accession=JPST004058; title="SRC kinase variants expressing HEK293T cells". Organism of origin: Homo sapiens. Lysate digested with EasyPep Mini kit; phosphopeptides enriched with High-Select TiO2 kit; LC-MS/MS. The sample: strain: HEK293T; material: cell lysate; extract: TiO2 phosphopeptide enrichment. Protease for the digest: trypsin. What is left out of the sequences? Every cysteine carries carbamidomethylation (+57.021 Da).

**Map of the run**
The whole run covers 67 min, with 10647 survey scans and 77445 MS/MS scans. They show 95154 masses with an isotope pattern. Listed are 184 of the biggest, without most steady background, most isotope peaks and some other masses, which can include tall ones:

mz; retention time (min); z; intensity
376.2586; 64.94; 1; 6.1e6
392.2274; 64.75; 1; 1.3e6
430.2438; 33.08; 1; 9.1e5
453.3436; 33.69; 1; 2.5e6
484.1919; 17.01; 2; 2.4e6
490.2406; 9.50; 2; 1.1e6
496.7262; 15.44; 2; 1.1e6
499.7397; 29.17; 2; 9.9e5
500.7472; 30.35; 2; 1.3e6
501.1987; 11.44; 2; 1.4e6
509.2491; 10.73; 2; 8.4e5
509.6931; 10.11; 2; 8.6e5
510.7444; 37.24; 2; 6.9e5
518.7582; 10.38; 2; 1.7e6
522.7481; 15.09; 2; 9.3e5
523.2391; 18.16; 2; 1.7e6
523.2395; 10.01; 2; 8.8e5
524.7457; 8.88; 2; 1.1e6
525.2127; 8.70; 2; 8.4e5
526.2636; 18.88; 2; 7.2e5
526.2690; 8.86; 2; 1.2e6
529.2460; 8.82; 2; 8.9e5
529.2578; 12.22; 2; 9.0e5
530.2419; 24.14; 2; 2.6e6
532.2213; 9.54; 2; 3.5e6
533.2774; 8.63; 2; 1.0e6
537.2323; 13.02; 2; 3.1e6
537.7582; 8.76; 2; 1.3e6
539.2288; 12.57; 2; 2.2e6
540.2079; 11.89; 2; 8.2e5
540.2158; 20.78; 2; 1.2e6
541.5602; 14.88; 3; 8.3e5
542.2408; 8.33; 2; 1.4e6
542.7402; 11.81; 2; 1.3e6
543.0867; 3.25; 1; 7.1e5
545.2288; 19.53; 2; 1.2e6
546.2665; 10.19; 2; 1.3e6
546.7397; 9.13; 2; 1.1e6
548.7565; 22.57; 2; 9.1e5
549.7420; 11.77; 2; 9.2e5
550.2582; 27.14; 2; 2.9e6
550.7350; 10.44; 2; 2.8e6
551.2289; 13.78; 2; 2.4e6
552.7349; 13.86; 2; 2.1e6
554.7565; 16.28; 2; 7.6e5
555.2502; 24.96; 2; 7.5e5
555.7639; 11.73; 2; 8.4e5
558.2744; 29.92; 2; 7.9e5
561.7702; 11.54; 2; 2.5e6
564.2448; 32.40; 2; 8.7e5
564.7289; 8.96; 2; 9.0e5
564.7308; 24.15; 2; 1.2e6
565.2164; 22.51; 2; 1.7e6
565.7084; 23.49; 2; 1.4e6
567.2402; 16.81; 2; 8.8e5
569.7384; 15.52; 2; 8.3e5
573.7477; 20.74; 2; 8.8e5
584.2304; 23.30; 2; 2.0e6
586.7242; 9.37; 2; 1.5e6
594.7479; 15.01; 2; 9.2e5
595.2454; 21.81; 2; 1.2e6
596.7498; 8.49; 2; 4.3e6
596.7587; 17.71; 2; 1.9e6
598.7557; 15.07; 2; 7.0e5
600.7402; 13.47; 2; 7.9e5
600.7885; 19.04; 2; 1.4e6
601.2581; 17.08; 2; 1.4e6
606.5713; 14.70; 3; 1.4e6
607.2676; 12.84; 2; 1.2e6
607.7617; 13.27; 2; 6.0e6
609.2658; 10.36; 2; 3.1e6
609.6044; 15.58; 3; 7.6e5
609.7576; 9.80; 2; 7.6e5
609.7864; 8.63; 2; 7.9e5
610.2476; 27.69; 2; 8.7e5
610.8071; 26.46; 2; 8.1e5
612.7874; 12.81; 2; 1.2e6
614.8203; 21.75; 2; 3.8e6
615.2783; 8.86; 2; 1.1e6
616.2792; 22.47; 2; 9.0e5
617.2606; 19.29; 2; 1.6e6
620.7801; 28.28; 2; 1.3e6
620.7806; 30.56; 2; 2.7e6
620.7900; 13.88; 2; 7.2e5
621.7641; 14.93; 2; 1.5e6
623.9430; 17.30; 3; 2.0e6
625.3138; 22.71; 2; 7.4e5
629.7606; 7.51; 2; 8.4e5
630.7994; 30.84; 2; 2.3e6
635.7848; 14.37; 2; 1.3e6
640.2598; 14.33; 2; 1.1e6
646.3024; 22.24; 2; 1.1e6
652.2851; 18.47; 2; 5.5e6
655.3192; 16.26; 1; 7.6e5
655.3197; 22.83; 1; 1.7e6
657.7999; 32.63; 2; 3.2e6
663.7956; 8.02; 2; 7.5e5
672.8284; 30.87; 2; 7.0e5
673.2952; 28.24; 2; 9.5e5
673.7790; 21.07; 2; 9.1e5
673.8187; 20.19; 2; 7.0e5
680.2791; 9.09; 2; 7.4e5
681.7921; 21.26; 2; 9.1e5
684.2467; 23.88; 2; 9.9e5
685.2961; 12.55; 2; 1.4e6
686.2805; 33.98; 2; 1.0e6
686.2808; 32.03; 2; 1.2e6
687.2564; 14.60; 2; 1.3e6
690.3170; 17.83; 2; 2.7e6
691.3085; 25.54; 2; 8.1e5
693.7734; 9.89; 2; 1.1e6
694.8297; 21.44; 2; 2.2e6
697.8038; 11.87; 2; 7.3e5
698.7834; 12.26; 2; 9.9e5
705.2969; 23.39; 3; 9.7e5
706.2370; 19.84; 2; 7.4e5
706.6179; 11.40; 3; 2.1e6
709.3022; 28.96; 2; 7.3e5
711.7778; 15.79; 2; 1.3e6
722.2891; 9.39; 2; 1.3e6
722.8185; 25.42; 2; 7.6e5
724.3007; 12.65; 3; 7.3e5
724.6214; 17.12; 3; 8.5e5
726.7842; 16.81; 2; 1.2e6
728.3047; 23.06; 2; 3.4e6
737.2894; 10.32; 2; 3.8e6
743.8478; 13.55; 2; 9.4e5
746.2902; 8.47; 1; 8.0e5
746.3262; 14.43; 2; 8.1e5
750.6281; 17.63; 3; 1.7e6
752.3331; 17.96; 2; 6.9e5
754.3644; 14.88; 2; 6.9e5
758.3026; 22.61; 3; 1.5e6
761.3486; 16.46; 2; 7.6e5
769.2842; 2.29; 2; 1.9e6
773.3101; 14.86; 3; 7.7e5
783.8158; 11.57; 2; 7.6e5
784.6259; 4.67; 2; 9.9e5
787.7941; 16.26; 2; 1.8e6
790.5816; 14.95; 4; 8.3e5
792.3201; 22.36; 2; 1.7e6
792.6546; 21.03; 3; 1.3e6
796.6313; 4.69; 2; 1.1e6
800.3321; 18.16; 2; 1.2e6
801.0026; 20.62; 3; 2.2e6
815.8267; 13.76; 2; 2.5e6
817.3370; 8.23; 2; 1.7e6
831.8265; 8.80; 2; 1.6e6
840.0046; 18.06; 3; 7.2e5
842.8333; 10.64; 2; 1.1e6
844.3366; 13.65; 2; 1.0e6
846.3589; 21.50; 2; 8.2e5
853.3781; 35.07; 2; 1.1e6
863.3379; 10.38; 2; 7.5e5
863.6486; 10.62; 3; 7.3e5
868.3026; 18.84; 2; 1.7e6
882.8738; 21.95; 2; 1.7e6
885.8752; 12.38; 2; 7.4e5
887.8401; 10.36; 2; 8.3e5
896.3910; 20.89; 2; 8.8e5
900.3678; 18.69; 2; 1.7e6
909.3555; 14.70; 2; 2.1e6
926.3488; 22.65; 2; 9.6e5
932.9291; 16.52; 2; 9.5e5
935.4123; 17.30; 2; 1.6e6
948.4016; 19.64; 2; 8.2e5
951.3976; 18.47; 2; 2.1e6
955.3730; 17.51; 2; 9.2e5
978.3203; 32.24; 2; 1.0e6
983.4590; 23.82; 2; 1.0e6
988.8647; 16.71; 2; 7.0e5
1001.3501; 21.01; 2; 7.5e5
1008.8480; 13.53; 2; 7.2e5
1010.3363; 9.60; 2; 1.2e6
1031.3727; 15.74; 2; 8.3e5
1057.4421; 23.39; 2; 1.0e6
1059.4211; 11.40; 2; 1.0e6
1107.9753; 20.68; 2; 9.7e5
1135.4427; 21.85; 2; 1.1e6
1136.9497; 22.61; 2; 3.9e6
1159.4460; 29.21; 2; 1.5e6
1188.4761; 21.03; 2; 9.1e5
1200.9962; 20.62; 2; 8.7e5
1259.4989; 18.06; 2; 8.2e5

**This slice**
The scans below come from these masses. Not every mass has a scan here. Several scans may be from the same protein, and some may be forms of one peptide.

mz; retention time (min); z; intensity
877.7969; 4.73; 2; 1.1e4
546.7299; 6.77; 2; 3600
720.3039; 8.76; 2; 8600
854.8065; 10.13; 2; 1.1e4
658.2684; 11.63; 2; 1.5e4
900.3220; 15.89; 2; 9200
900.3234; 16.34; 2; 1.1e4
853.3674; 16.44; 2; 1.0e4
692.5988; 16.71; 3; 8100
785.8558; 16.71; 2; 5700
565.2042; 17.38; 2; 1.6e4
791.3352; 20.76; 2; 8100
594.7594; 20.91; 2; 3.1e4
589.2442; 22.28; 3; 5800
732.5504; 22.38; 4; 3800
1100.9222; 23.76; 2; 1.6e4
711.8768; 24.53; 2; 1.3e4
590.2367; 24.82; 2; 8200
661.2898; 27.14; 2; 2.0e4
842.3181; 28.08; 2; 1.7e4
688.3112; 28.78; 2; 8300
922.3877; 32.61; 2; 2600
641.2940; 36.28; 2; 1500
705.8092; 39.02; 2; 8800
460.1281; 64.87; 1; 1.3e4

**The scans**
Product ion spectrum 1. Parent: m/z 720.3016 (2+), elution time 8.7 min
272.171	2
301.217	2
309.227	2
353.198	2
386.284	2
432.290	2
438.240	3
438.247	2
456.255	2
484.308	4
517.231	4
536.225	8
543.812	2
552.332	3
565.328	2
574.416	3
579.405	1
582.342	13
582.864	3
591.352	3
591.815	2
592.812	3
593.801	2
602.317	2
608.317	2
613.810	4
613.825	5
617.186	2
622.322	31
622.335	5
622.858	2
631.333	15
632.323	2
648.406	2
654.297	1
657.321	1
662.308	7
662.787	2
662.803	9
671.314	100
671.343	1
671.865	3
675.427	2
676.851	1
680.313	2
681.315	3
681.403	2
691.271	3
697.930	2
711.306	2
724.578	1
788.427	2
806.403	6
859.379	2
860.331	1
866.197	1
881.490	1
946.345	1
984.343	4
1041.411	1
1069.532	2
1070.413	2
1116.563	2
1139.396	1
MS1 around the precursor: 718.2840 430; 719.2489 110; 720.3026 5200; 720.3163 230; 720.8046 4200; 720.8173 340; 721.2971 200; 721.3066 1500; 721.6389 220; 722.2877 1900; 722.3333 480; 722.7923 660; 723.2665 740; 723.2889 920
Fragment matches: {"y2": 272.171, "y4-98": 438.247, "y4": 536.225, "precursor-98(2+)": 671.314, "precursor-18(2+)": 711.306}
Peptide candidates:
1. [Acetyl]-MAEDVSSAAPS[Phospho]PR [45%]
2. [Acetyl]-MAEDVSS[Phospho]AAPSPR [5%]
3. [Acetyl]-MAEDVS[Phospho]SAAPSPR [5%]
4. something else [45%]
Localization is not certain.
From: Telomeric repeat-binding factor 1 (TERF1, P54274), if the peptide is right

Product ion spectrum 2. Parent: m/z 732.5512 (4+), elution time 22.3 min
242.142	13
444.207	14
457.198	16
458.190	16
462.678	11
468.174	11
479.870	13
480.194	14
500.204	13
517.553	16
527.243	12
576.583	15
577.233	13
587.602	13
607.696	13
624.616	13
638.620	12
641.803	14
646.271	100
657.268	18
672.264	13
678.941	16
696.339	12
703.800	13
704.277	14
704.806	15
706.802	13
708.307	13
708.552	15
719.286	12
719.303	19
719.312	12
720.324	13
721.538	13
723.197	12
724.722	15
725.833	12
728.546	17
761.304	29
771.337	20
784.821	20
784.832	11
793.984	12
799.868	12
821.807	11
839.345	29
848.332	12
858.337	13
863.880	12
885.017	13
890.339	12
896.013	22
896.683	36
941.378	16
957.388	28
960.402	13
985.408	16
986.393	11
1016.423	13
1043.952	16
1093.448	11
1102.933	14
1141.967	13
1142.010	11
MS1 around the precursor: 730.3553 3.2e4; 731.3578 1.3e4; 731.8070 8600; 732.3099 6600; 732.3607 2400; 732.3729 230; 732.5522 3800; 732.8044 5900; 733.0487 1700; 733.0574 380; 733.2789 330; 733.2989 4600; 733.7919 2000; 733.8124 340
Fragment matches: {"b4": 444.207, "int(PDTGS)": 458.190, "y12(3+)": 479.870, "y11-98(2+)": 641.803, "b6": 646.271, "y24(4+)": 672.264, "y25(4+)": 704.277, "y12(2+)": 719.303, "y20(3+)": 761.304, "y7-98": 839.345, "y14(2+)": 848.332, "b8": 858.337, "y15-98(2+)": 863.880, "y24(3+)": 896.013, "b9-18": 941.378, "b10": 1016.423, "y19-98(2+)": 1043.952}
Peptide candidates:
1. LQDSSDPDTGSEEEGSSRLS[Phospho]PPHS[Phospho]PR [75%]
2. LQDSSDPDTGSEEEGSS[Phospho]RLSPPHS[Phospho]PR [5%]
3. something else [20%]
Localization is not certain.
From: Rho guanine nucleotide exchange factor 2 (ARHGEF2, Q92974), if the peptide is right

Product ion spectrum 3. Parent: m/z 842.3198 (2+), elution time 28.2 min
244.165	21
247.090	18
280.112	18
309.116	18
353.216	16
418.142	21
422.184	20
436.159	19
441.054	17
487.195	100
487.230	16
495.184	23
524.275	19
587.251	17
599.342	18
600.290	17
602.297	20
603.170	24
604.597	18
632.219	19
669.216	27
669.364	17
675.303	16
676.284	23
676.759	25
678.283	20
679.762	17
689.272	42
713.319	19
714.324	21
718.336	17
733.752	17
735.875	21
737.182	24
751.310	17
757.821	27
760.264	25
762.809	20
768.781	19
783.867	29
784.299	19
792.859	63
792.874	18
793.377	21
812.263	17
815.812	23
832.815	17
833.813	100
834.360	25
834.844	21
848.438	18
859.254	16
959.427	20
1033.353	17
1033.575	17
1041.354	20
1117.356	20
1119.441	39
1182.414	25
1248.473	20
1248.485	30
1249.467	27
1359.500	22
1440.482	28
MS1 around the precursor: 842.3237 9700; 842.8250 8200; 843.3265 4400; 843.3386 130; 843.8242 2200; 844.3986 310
Fragment matches: {"y2": 244.165, "a2": 280.112, "int(CQE)": 418.142, "b3": 436.159, "y3": 487.195, "y4": 600.290, "y10-18(2+)": 679.762, "y11-17(2+)": 760.264, "y11(2+)": 768.781, "precursor-17(2+)": 833.813, "y8": 1119.441, "y9": 1248.473, "y9 13C": 1249.467, "y10-17": 1359.500, "b10": 1440.482}
Peptide candidates:
1. FCQECNNMLY[Phospho]PK [99%]
From: DNA-directed RNA polymerase II subunit RPB9 (POLR2I, P36954)

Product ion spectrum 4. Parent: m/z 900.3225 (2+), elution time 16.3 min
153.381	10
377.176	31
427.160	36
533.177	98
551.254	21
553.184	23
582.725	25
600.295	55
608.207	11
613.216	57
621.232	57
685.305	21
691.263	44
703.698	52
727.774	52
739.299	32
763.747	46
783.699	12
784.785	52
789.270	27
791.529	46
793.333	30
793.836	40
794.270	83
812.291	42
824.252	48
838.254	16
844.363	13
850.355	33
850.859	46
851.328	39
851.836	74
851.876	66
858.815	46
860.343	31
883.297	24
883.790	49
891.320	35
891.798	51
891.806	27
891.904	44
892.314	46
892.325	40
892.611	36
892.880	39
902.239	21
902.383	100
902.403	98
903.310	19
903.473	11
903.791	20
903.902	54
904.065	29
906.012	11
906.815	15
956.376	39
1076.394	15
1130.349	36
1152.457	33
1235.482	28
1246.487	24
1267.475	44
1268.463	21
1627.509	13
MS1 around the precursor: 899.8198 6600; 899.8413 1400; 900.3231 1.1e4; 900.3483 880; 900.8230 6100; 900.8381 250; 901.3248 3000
Fragment matches: {"b3": 377.176, "y3": 533.177, "b5": 551.254, "precursor-98(2+)": 851.328, "precursor-98(2+) 13C": 851.836, "precursor-18(2+)": 891.320, "precursor-17(2+)": 891.806, "precursor-17(2+) 13C": 892.314, "b9": 1152.457, "b10": 1267.475}
Peptide candidates:
1. NVYSSSRY[Phospho]DDY[Phospho]DR [55%]
2. NVY[Phospho]SSSRYDDY[Phospho]DR [30%]
3. something else [15%]
Localization is not certain.
From: Serine/arginine-rich splicing factor 10 (SRSF10, O75494)

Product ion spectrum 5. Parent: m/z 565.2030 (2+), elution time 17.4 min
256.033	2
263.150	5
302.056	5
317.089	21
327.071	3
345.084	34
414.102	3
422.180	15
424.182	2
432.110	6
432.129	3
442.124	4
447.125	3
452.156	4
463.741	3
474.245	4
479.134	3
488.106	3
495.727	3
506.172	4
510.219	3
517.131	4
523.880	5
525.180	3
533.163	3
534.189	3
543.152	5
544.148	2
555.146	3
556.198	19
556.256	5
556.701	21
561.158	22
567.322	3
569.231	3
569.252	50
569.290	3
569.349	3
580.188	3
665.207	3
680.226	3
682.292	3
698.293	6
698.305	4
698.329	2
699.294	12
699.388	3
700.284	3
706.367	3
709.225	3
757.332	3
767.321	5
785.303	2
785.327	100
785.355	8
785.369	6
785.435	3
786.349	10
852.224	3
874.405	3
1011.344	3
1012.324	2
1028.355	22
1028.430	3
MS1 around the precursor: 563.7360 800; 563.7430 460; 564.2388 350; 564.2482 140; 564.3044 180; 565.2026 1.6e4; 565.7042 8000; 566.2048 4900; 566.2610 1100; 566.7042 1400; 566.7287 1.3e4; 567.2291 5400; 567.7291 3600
Fragment matches: {"a2": 317.089, "b2-18": 327.071, "b2": 345.084, "b3-18": 414.102, "y3": 422.180, "b3": 432.110, "y7-17(2+)": 506.172, "a4": 533.163, "b4-18": 543.152, "precursor-18(2+)": 556.198, "precursor-18(2+) 13C": 556.701, "b4": 561.158, "y4": 569.252, "y5": 698.293, "y6-18": 767.321, "y6": 785.327, "y7": 1028.355}
Peptide candidates:
1. TY[Phospho]SEFCSR [99%]
From: Rho guanine nucleotide exchange factor 2 (ARHGEF2, Q92974)

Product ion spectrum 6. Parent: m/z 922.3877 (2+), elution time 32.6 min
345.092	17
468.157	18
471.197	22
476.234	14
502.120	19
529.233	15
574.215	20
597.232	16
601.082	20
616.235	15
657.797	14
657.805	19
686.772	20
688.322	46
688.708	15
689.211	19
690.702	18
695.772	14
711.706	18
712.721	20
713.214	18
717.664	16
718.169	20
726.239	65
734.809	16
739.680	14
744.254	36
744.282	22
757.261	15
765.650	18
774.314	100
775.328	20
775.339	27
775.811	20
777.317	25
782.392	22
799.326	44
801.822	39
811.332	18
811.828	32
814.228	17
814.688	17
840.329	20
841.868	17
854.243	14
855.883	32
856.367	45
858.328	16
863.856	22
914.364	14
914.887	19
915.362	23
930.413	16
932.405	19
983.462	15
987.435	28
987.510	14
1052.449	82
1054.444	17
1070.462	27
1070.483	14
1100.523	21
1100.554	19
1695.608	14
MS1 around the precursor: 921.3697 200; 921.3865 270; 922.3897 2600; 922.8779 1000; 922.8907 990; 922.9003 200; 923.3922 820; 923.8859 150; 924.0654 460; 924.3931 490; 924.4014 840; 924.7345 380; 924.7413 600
Fragment matches: {"b3-18": 468.157, "int(Y[Phospho]EE)": 502.120, "b5-18": 726.239, "b5": 744.254, "y7": 774.314, "b13(2+)": 799.326, "b14(2+)": 855.883, "b7": 914.364, "y8": 930.413, "y9": 987.435, "b8-18": 1052.449, "b8": 1070.462, "y10": 1100.523}
Peptide candidates:
1. EIY[Phospho]EELGRPGEEDLD [90%]
From: Zinc finger MYM-type protein 3 (ZMYM3, Q14202)

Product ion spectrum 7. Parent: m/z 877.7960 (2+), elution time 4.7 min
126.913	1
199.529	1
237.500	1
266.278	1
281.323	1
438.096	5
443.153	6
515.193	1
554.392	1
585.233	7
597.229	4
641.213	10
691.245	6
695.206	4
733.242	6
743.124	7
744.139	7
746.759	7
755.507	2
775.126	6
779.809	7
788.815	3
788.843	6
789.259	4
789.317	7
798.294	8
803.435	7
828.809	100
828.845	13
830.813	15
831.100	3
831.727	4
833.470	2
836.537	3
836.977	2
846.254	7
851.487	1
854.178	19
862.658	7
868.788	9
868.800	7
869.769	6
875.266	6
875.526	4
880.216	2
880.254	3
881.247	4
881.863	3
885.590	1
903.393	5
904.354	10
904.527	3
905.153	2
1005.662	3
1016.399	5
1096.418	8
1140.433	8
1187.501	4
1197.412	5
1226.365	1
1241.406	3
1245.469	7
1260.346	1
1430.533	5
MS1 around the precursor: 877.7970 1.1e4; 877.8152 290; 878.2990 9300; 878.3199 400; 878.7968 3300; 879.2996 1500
Fragment matches: {"y3": 443.153, "y10-98(2+)": 585.233, "y5-98": 597.229, "y11(2+)": 691.245, "y5": 695.206, "y12-18(2+)": 746.759, "b7": 789.259, "precursor-98(2+)": 828.809, "precursor-18(2+)": 868.788, "b10": 1241.406}
Peptide candidates:
1. DEENGEDRDT[Phospho]AS[Phospho]EK [90%]
From: WD repeat-containing protein 43 (WDR43, Q15061)

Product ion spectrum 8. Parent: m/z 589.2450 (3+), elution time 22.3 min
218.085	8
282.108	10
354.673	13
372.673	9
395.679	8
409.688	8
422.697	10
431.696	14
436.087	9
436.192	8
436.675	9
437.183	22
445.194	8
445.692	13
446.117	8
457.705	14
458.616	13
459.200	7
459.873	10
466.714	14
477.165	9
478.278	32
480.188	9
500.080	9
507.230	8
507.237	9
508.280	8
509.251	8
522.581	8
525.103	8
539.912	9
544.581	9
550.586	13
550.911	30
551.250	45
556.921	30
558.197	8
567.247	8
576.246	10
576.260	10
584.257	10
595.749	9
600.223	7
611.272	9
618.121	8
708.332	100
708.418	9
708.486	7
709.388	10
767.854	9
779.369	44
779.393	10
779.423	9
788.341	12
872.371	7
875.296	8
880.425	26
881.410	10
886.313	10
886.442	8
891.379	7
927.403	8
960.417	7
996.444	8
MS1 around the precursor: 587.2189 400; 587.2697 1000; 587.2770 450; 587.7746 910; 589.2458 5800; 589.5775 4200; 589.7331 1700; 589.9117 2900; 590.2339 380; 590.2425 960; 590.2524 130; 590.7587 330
Fragment matches: no ion series assigned
Peptide candidates: not identified

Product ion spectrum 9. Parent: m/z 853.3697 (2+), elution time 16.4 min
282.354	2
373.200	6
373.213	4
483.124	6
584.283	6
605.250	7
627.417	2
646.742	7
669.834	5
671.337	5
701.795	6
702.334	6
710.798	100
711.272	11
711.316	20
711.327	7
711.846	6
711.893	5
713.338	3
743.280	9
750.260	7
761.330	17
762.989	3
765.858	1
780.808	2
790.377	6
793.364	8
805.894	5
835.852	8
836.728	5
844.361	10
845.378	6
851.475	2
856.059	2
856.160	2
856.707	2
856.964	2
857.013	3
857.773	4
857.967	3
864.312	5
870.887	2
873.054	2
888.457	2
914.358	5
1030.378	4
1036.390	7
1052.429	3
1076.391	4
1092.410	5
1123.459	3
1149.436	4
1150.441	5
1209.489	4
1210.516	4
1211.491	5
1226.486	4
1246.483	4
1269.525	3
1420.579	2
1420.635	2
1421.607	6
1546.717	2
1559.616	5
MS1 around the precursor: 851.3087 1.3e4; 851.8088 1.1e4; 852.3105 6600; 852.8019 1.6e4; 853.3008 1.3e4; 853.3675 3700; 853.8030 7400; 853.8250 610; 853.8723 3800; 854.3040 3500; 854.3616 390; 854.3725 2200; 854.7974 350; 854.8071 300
Fragment matches: {"y3": 373.213, "y11(2+)": 605.250, "y7": 671.337, "y14-18(2+)": 701.795, "y14(2+)": 710.798, "precursor-18(2+)": 844.361, "y8": 914.358, "b11": 1092.410, "b12": 1149.436, "b12 13C": 1150.441, "y11": 1209.489, "b13": 1246.483, "y14": 1420.579, "b16": 1559.616}
Peptide candidates:
1. GEVPGGSAHY[Phospho]GGPSPEK [99%]
From: ATP-dependent DNA helicase Q5 (RECQL5, O94762)

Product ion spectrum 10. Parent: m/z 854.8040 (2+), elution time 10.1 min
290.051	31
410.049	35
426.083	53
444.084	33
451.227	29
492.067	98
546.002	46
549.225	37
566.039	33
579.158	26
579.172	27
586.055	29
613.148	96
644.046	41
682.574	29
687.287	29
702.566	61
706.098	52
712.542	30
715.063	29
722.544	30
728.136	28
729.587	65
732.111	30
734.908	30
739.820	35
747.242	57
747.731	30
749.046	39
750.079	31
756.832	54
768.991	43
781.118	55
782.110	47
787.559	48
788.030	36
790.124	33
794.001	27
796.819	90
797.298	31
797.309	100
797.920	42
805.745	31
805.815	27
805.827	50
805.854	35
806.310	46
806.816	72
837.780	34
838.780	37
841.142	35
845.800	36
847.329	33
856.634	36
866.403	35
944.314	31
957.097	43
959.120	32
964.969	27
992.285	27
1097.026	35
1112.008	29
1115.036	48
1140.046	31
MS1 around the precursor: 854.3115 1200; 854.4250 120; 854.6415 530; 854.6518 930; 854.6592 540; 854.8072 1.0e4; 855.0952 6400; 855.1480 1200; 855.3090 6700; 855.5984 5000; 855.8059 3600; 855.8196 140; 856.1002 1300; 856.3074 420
Fragment matches: {"y13(2+)": 747.242, "precursor-98(2+)": 805.815, "precursor-98(2+) 13C": 806.310, "precursor-98(2+) 13C2": 806.816, "precursor-18(2+)": 845.800, "b8": 992.285}
Peptide candidates:
1. SKPSS[Phospho]S[Phospho]EEDEGPGDK [15%]
2. S[Phospho]KPSSS[Phospho]EEDEGPGDK [10%]
3. SKPS[Phospho]SS[Phospho]EEDEGPGDK [10%]
4. SKPS[Phospho]S[Phospho]SEEDEGPGDK [10%]
5. something else [55%]
Localization is not certain.
From: DNA repair protein complementing XP-C cells (XPC, Q01831), if the peptide is right

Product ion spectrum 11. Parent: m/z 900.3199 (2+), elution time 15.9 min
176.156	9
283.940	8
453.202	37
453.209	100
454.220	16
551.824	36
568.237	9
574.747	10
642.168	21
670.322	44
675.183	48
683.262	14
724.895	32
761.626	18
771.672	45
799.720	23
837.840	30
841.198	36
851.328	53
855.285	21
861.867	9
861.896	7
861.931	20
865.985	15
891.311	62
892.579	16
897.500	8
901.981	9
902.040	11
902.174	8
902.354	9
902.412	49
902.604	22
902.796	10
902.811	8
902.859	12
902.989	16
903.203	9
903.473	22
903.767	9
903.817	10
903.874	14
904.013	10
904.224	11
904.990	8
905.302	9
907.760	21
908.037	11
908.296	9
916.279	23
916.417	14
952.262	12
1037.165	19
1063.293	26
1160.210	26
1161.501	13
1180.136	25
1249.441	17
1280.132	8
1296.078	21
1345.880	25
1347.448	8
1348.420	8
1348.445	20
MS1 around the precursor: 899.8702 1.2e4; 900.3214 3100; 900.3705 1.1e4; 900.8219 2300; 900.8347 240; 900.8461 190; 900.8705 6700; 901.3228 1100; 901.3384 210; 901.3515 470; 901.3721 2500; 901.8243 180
Fragment matches: {"y3": 453.209, "y4": 568.237, "y5": 683.262, "precursor-98(2+)": 851.328, "precursor-18(2+)": 891.311, "y6-18": 908.296, "b10-98": 1249.441, "b10": 1347.448}
Peptide candidates:
1. NVYSS[Phospho]SRY[Phospho]DDYDR [15%]
2. NVYSSS[Phospho]RY[Phospho]DDYDR [15%]
3. NVY[Phospho]S[Phospho]SSRYDDYDR [15%]
4. NVYS[Phospho]SSRY[Phospho]DDYDR [15%]
5. something else [40%]
Localization is not certain.
From: Serine/arginine-rich splicing factor 10 (SRSF10, O75494), if the peptide is right

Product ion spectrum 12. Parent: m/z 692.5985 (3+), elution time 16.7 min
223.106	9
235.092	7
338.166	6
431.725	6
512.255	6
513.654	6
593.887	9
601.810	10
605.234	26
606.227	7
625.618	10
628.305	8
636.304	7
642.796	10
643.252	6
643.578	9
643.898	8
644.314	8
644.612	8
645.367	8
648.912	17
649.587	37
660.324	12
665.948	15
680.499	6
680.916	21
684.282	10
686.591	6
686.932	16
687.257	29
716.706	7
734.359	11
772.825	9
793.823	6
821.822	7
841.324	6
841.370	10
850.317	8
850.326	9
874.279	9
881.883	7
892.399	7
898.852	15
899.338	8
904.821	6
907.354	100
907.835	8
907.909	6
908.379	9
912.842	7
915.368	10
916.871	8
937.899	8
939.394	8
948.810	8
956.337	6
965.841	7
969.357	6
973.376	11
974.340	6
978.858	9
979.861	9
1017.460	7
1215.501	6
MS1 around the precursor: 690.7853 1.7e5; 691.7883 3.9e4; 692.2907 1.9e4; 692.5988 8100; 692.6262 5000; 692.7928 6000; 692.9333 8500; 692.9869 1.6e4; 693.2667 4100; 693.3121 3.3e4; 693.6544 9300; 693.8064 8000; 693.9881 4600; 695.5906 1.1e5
Fragment matches: {"a2": 235.092, "y14(3+)": 605.234, "y5": 645.367, "y15(3+)": 648.912, "precursor-18(3+)": 686.591, "precursor-17(3+)": 686.932, "y12(2+)": 821.822, "y13-18(2+)": 841.324, "y13(2+)": 850.326, "y14-17(2+)": 898.852, "y14(2+)": 907.354, "b15-18(2+)": 956.337}
Peptide candidates:
1. MMNGGHY[Phospho]TY[Phospho]SENRVEK [55%]
2. MMNGGHYTY[Phospho]S[Phospho]ENRVEK [20%]
3. MMNGGHYT[Phospho]Y[Phospho]SENRVEK [5%]
4. something else [20%]
Localization is not certain.
From: Parkinson disease protein 7 (PARK7, Q99497), if the peptide is right

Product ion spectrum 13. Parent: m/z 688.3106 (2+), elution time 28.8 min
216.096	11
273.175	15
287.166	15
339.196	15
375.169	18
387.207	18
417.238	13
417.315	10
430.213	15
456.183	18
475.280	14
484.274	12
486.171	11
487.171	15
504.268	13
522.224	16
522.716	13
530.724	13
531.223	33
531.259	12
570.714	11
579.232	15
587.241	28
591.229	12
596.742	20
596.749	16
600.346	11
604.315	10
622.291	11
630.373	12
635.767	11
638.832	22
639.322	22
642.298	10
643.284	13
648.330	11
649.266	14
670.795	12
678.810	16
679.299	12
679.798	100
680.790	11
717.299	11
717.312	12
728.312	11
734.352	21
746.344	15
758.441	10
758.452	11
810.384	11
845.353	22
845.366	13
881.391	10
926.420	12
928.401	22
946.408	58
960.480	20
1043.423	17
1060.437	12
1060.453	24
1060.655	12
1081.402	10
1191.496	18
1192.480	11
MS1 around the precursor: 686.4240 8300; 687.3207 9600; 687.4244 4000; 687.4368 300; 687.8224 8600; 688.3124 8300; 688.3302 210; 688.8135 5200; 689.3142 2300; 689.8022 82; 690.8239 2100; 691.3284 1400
Fragment matches: {"y3": 417.238, "b4": 430.213, "y8(2+)": 530.724, "b5": 531.259, "y9-18(2+)": 587.241, "precursor-98(2+)": 639.322, "b6-17": 642.298, "precursor-18(2+)": 679.299, "precursor-17(2+)": 679.798, "y5": 717.299, "y6": 845.353, "y7-18": 928.401, "y7": 946.408, "y8-17": 1043.423, "y8": 1060.453, "y9": 1191.496}
Peptide candidates:
1. ALMNTQY[Phospho]GLER [99%]
From: Protein diaphanous homolog 3 (DIAPH3, Q9NSV4)

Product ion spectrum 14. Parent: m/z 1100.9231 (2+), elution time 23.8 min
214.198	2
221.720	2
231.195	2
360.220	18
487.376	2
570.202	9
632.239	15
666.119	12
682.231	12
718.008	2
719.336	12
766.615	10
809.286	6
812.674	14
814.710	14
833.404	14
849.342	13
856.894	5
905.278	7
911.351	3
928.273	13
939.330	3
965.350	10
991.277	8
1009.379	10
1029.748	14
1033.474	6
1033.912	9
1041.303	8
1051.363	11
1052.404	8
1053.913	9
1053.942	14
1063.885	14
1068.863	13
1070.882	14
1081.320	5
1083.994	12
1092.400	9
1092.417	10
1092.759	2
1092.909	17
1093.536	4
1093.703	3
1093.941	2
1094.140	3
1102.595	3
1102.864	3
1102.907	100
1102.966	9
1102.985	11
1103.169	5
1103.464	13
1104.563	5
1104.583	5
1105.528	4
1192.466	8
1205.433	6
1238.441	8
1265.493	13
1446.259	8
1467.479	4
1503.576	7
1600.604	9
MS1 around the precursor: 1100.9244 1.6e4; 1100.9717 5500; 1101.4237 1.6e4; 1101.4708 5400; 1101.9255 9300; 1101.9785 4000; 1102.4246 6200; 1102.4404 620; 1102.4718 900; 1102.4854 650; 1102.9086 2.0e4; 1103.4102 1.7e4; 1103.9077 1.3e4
Fragment matches: {"y3": 360.220, "b6": 809.286, "b8": 1009.379, "precursor-17(2+)": 1092.400, "precursor-17(2+) 13C": 1092.909, "y9": 1192.466, "b10": 1238.441, "b12-18": 1467.479, "y12-17": 1503.576}
Peptide candidates:
1. NCDYQQEADNSCIY[Phospho]VNK [55%]
2. NCDYQQEADNS[Phospho]CIYVNK [35%]
Localization is not certain.
From: DNA-directed RNA polymerase II subunit RPB9 (POLR2I, P36954)

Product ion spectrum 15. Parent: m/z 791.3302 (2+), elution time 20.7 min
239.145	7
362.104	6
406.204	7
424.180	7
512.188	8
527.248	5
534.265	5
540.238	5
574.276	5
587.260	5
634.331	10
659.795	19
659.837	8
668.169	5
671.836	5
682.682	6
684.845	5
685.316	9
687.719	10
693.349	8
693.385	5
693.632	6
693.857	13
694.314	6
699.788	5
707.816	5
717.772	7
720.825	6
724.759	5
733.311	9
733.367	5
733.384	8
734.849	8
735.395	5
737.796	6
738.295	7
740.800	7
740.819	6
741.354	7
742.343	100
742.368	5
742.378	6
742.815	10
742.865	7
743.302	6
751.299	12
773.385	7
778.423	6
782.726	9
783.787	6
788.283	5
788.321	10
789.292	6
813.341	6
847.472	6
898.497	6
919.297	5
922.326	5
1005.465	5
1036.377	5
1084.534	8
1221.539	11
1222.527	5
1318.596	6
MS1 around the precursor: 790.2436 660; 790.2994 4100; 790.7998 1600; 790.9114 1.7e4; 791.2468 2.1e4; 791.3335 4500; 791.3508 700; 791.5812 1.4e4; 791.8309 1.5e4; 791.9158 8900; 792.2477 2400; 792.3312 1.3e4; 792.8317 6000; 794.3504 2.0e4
Fragment matches: {"b10-98(2+)": 540.238, "y6": 733.384, "y12(2+)": 740.800, "precursor-98(2+)": 742.343, "b7-98": 751.299, "b8-17": 919.297}
Peptide candidates:
1. TKDS[Phospho]GS[Phospho]ISLQETR [50%]
2. T[Phospho]KDS[Phospho]GSISLQETR [15%]
3. T[Phospho]KDSGS[Phospho]ISLQETR [15%]
4. something else [20%]
Localization is not certain.
From: STE20-like serine/threonine-protein kinase (SLK, Q9H2G2), if the peptide is right

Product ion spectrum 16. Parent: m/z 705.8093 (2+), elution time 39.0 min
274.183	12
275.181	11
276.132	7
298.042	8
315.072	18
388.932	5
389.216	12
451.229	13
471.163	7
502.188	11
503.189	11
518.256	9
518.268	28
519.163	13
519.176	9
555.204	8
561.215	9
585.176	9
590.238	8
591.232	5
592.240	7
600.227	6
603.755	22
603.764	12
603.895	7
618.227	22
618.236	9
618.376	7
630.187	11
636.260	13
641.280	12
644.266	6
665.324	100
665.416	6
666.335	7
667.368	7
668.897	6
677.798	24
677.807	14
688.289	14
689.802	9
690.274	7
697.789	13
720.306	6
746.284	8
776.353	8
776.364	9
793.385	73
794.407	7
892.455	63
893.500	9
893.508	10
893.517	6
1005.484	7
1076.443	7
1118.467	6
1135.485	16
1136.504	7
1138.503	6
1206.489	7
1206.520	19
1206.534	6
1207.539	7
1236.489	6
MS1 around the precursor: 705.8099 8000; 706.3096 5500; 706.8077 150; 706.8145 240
Fragment matches: {"y2": 274.183, "b3": 276.132, "int(AY[Phospho])": 315.072, "y3": 389.216, "int(Y[Phospho]VQ)": 471.163, "y4": 518.256, "b4": 519.163, "int(FAY[Phospho]V)": 561.215, "a5": 590.238, "b5-18": 600.227, "y9(2+)": 603.764, "b5": 618.236, "y5": 665.324, "b6": 746.284, "y6-17": 776.353, "y6": 793.385, "y7": 892.455, "y8-17": 1118.467, "y8": 1135.485, "y9": 1206.520, "b10": 1236.489}
Peptide candidates:
1. GFAY[Phospho]VQFEDVR [99%]
From: Serine/arginine-rich splicing factor 10 (SRSF10, O75494) (or a close relative)

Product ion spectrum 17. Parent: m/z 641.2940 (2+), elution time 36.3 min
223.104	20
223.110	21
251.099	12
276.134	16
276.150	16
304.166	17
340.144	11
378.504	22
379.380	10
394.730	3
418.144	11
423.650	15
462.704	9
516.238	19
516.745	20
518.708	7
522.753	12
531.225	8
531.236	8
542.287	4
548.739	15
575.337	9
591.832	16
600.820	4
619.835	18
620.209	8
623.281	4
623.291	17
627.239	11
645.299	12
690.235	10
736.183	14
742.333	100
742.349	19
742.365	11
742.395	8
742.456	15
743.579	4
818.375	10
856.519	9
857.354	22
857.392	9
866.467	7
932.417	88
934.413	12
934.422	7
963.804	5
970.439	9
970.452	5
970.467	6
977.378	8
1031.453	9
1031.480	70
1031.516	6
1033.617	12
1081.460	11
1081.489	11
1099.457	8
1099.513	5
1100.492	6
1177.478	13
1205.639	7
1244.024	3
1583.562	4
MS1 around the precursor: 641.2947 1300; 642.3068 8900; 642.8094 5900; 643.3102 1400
Fragment matches: {"a2": 223.110, "b2": 251.099, "y2": 276.150, "y8(2+)": 516.238, "y5": 575.337, "int(YVNY[Phospho])": 620.209, "y6": 818.375, "y7": 932.417, "y8": 1031.480}
Peptide candidates:
1. SYVNY[Phospho]VLSEK [98%]
From: Telomeric repeat-binding factor 1 (TERF1, P54274)

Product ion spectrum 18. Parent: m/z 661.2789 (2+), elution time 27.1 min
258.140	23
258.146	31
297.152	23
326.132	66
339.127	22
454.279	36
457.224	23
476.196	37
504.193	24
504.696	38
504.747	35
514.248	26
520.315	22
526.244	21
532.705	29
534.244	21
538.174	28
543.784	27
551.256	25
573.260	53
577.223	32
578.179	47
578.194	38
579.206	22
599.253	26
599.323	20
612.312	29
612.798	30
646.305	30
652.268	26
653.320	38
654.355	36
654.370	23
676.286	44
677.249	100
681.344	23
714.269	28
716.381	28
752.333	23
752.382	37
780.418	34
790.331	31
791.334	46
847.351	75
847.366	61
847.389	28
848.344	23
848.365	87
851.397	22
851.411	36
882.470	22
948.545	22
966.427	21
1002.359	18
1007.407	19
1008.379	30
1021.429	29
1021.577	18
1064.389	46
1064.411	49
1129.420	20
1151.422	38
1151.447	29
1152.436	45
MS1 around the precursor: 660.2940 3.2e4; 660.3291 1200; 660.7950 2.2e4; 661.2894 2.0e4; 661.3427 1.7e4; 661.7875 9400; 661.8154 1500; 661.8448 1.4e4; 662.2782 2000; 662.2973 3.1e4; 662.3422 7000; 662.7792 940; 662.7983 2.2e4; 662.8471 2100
Fragment matches: {"b3": 258.146, "b4-18": 297.152, "y7(2+)": 504.193, "y8(2+)": 532.705, "y3": 578.179, "precursor-18(2+)": 652.268, "y4": 677.249, "y5": 790.331, "y6": 847.351, "y8": 1064.411, "b10-18": 1129.420, "y9": 1151.447}
Peptide candidates:
1. GLSGCGIVY[Phospho]CR [99%]
From: ATP-dependent DNA helicase Q5 (RECQL5, O94762)

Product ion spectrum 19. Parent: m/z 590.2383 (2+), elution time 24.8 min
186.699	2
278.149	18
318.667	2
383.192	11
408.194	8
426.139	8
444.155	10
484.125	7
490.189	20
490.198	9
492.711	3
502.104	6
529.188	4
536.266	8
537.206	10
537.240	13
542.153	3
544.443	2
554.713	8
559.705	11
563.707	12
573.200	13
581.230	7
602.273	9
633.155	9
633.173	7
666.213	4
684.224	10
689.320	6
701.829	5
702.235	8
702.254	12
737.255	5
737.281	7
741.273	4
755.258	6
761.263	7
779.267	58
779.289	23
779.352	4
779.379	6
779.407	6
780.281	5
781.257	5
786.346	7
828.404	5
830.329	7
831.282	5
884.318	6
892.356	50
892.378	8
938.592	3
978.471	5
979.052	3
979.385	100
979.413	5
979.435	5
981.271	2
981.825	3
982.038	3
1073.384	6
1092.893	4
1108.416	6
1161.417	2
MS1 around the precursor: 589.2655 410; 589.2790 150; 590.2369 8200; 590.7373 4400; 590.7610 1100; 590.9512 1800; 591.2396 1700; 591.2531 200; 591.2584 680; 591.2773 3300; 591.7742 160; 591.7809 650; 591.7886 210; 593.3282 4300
Fragment matches: {"y2": 278.149, "b4-18": 383.192, "int(SIY[Phospho]-18)": 426.139, "int(SIY[Phospho])": 444.155, "y7(2+)": 490.198, "y8(2+)": 554.713, "precursor-18(2+)": 581.230, "b6-18": 755.258, "y5-18": 761.263, "y5": 779.267, "b7-18": 884.318, "y6": 892.356, "y7": 979.385, "y8": 1108.416}
Peptide candidates:
1. AESIY[Phospho]EEMK [99%]
From: Trafficking protein particle complex subunit 8 (TRAPPC8, Q9Y2L5)

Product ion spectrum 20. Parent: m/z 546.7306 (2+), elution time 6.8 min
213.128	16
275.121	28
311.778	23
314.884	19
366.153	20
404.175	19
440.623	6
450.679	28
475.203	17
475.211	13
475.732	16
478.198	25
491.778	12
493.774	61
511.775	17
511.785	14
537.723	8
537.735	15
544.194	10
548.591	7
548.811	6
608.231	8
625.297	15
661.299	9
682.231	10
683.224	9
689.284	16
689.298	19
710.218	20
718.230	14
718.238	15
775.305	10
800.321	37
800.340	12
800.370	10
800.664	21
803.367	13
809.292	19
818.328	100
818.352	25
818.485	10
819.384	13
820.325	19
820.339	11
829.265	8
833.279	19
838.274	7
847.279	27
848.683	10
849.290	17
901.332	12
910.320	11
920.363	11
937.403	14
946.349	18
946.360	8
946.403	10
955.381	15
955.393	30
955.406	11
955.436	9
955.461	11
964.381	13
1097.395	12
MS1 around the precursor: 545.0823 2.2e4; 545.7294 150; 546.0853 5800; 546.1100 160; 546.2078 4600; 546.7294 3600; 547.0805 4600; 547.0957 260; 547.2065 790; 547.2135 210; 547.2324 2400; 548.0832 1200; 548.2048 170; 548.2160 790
Fragment matches: {"b2": 275.121, "b3": 404.175, "b4": 475.203, "y7(2+)": 478.198, "precursor-18(2+)": 537.723, "y5": 689.284, "b5": 718.238, "y6-18": 800.321, "y6": 818.328, "b6-18": 829.265, "b6": 847.279, "b7": 946.349, "y7": 955.393}
Peptide candidates:
1. HHEAY[Phospho]EVK [99%]
From: Zinc finger protein 620 (ZNF620, Q6ZNG0)

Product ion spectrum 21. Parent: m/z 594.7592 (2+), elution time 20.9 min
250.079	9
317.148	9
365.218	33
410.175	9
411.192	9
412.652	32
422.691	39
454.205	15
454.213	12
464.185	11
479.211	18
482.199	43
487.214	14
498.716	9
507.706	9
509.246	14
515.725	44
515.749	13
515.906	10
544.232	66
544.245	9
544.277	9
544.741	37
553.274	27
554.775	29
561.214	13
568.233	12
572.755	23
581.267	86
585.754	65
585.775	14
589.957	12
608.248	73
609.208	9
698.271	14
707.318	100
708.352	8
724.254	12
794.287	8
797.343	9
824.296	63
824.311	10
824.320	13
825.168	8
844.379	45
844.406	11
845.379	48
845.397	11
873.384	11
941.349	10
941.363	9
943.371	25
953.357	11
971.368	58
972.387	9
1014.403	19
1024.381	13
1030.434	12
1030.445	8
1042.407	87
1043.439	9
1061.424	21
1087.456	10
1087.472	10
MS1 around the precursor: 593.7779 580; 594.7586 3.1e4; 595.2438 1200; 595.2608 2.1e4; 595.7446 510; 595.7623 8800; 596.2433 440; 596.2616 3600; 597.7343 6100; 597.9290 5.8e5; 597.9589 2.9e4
Fragment matches: {"y3": 365.218, "b7(2+)": 412.652, "y6(2+)": 422.691, "a5": 454.205, "b5-18": 464.185, "b5": 482.199, "y7(2+)": 487.214, "y8(2+)": 515.725, "y9(2+)": 544.232, "a6": 553.274, "int(VY[Phospho]FA)": 561.214, "b6": 581.267, "precursor-18(2+)": 585.754, "y4": 608.248, "int(EHVY[Phospho])": 609.208, "y5": 707.318, "b7": 824.296, "y6": 844.379, "y6 13C": 845.379, "a8": 943.371, "b8-18": 953.357, "b8": 971.368, "a9": 1014.403, "b9-18": 1024.381, "y8": 1030.445, "b9": 1042.407, "y9": 1087.456}
Peptide candidates:
1. TGGEHVY[Phospho]FAK [99%]
From: THO complex subunit 1 (THOC1, Q96FV9)

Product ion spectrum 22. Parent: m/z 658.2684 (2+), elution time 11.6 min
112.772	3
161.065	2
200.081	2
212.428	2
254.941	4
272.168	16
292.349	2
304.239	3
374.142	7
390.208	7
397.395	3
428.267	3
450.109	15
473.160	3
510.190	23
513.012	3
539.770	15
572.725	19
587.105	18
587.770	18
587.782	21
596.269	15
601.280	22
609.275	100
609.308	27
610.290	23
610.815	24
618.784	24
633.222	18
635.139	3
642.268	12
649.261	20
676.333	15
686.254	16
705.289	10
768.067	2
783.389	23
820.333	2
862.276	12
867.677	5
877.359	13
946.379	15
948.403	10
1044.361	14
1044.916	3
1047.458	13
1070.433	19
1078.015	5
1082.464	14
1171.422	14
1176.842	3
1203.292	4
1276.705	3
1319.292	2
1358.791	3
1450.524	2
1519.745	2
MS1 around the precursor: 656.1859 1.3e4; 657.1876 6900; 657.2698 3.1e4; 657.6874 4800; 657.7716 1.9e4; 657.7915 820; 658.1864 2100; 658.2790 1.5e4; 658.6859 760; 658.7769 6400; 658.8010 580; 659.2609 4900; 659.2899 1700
Fragment matches: no ion series assigned
Peptide candidates: not identified

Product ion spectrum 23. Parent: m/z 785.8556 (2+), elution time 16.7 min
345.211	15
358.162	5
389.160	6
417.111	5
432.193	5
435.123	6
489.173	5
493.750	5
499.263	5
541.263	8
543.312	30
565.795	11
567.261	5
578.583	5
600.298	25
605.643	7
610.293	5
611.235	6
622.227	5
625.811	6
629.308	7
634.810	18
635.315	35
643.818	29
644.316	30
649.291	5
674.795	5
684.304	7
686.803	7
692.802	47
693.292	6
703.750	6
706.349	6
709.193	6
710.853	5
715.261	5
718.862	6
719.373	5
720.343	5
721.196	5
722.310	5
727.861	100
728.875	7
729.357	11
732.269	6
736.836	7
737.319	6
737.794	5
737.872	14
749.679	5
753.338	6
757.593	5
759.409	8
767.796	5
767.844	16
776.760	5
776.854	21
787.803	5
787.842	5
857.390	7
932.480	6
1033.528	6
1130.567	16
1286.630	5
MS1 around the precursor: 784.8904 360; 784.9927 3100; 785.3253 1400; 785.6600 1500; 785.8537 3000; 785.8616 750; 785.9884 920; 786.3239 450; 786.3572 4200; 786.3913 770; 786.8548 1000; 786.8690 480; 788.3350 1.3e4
Fragment matches: {"y3": 345.211, "b6-98": 541.263, "y5": 543.312, "y11(2+)": 565.795, "y12-98(2+)": 600.298, "y13-98(2+)": 643.818, "y13-98(2+) 13C": 644.316, "y12(2+)": 649.291, "y13(2+)": 692.802, "precursor-18(2+)": 776.854, "y9": 932.480, "y10": 1033.528, "y11": 1130.567, "y13-98": 1286.630}
Peptide candidates:
1. SVSS[Phospho]PTSSNTPTPTK [99%]
From: Cytospin-B (SPECC1, Q5M775)

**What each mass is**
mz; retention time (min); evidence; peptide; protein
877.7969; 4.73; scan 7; DEENGEDRDT[Phospho]AS[Phospho]EK; WDR43
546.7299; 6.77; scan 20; HHEAY[Phospho]EVK; ZNF620
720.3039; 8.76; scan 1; [Acetyl]-MAEDVSSAAPS[Phospho]PR (only a guess); TERF1, if the peptide is right
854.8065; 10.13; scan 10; SKPSS[Phospho]S[Phospho]EEDEGPGDK (only a guess); XPC, if the peptide is right
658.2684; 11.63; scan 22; unassigned; -
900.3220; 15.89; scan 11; NVYSS[Phospho]SRY[Phospho]DDYDR (only a guess); SRSF10, if the peptide is right
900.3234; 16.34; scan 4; NVYSSSRY[Phospho]DDY[Phospho]DR (site uncertain); SRSF10
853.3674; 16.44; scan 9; GEVPGGSAHY[Phospho]GGPSPEK; RECQL5
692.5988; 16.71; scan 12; MMNGGHY[Phospho]TY[Phospho]SENRVEK (uncertain); PARK7, if the peptide is right
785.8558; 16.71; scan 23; SVSS[Phospho]PTSSNTPTPTK; SPECC1
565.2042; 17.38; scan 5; TY[Phospho]SEFCSR; ARHGEF2
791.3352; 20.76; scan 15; TKDS[Phospho]GS[Phospho]ISLQETR (uncertain); SLK, if the peptide is right
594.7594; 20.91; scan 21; TGGEHVY[Phospho]FAK; THOC1
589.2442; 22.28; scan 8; unassigned; -
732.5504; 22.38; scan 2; LQDSSDPDTGSEEEGSSRLS[Phospho]PPHS[Phospho]PR (uncertain); ARHGEF2, if the peptide is right
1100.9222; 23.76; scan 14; NCDYQQEADNSCIY[Phospho]VNK (site uncertain); POLR2I
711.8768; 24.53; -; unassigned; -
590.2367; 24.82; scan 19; AESIY[Phospho]EEMK; TRAPPC8
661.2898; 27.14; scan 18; GLSGCGIVY[Phospho]CR; RECQL5
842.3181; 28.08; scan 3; FCQECNNMLY[Phospho]PK; POLR2I
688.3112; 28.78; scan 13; ALMNTQY[Phospho]GLER; DIAPH3
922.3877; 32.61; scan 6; EIY[Phospho]EELGRPGEEDLD; ZMYM3
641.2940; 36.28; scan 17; SYVNY[Phospho]VLSEK; TERF1
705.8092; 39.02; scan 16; GFAY[Phospho]VQFEDVR; SRSF10 (or a close relative)
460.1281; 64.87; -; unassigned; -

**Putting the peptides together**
- Scans 3 and 14: 2 peptides of DNA-directed RNA polymerase II subunit RPB9 (POLR2I, P36954). These scans cover residues 16-27 and 41-57 of its 125 residues.
- Scans 4 and 16: 2 peptides of Serine/arginine-rich splicing factor 10 (SRSF10, O75494). These scans cover residues 52-62 and 103-115 of its 262 residues. 1 of the peptides could also come from a close relative. Scan 11 may belong here too.
- Scans 9 and 18: 2 peptides of ATP-dependent DNA helicase Q5 (RECQL5, O94762). These scans cover residues 257-267 and 714-730 of its 991 residues.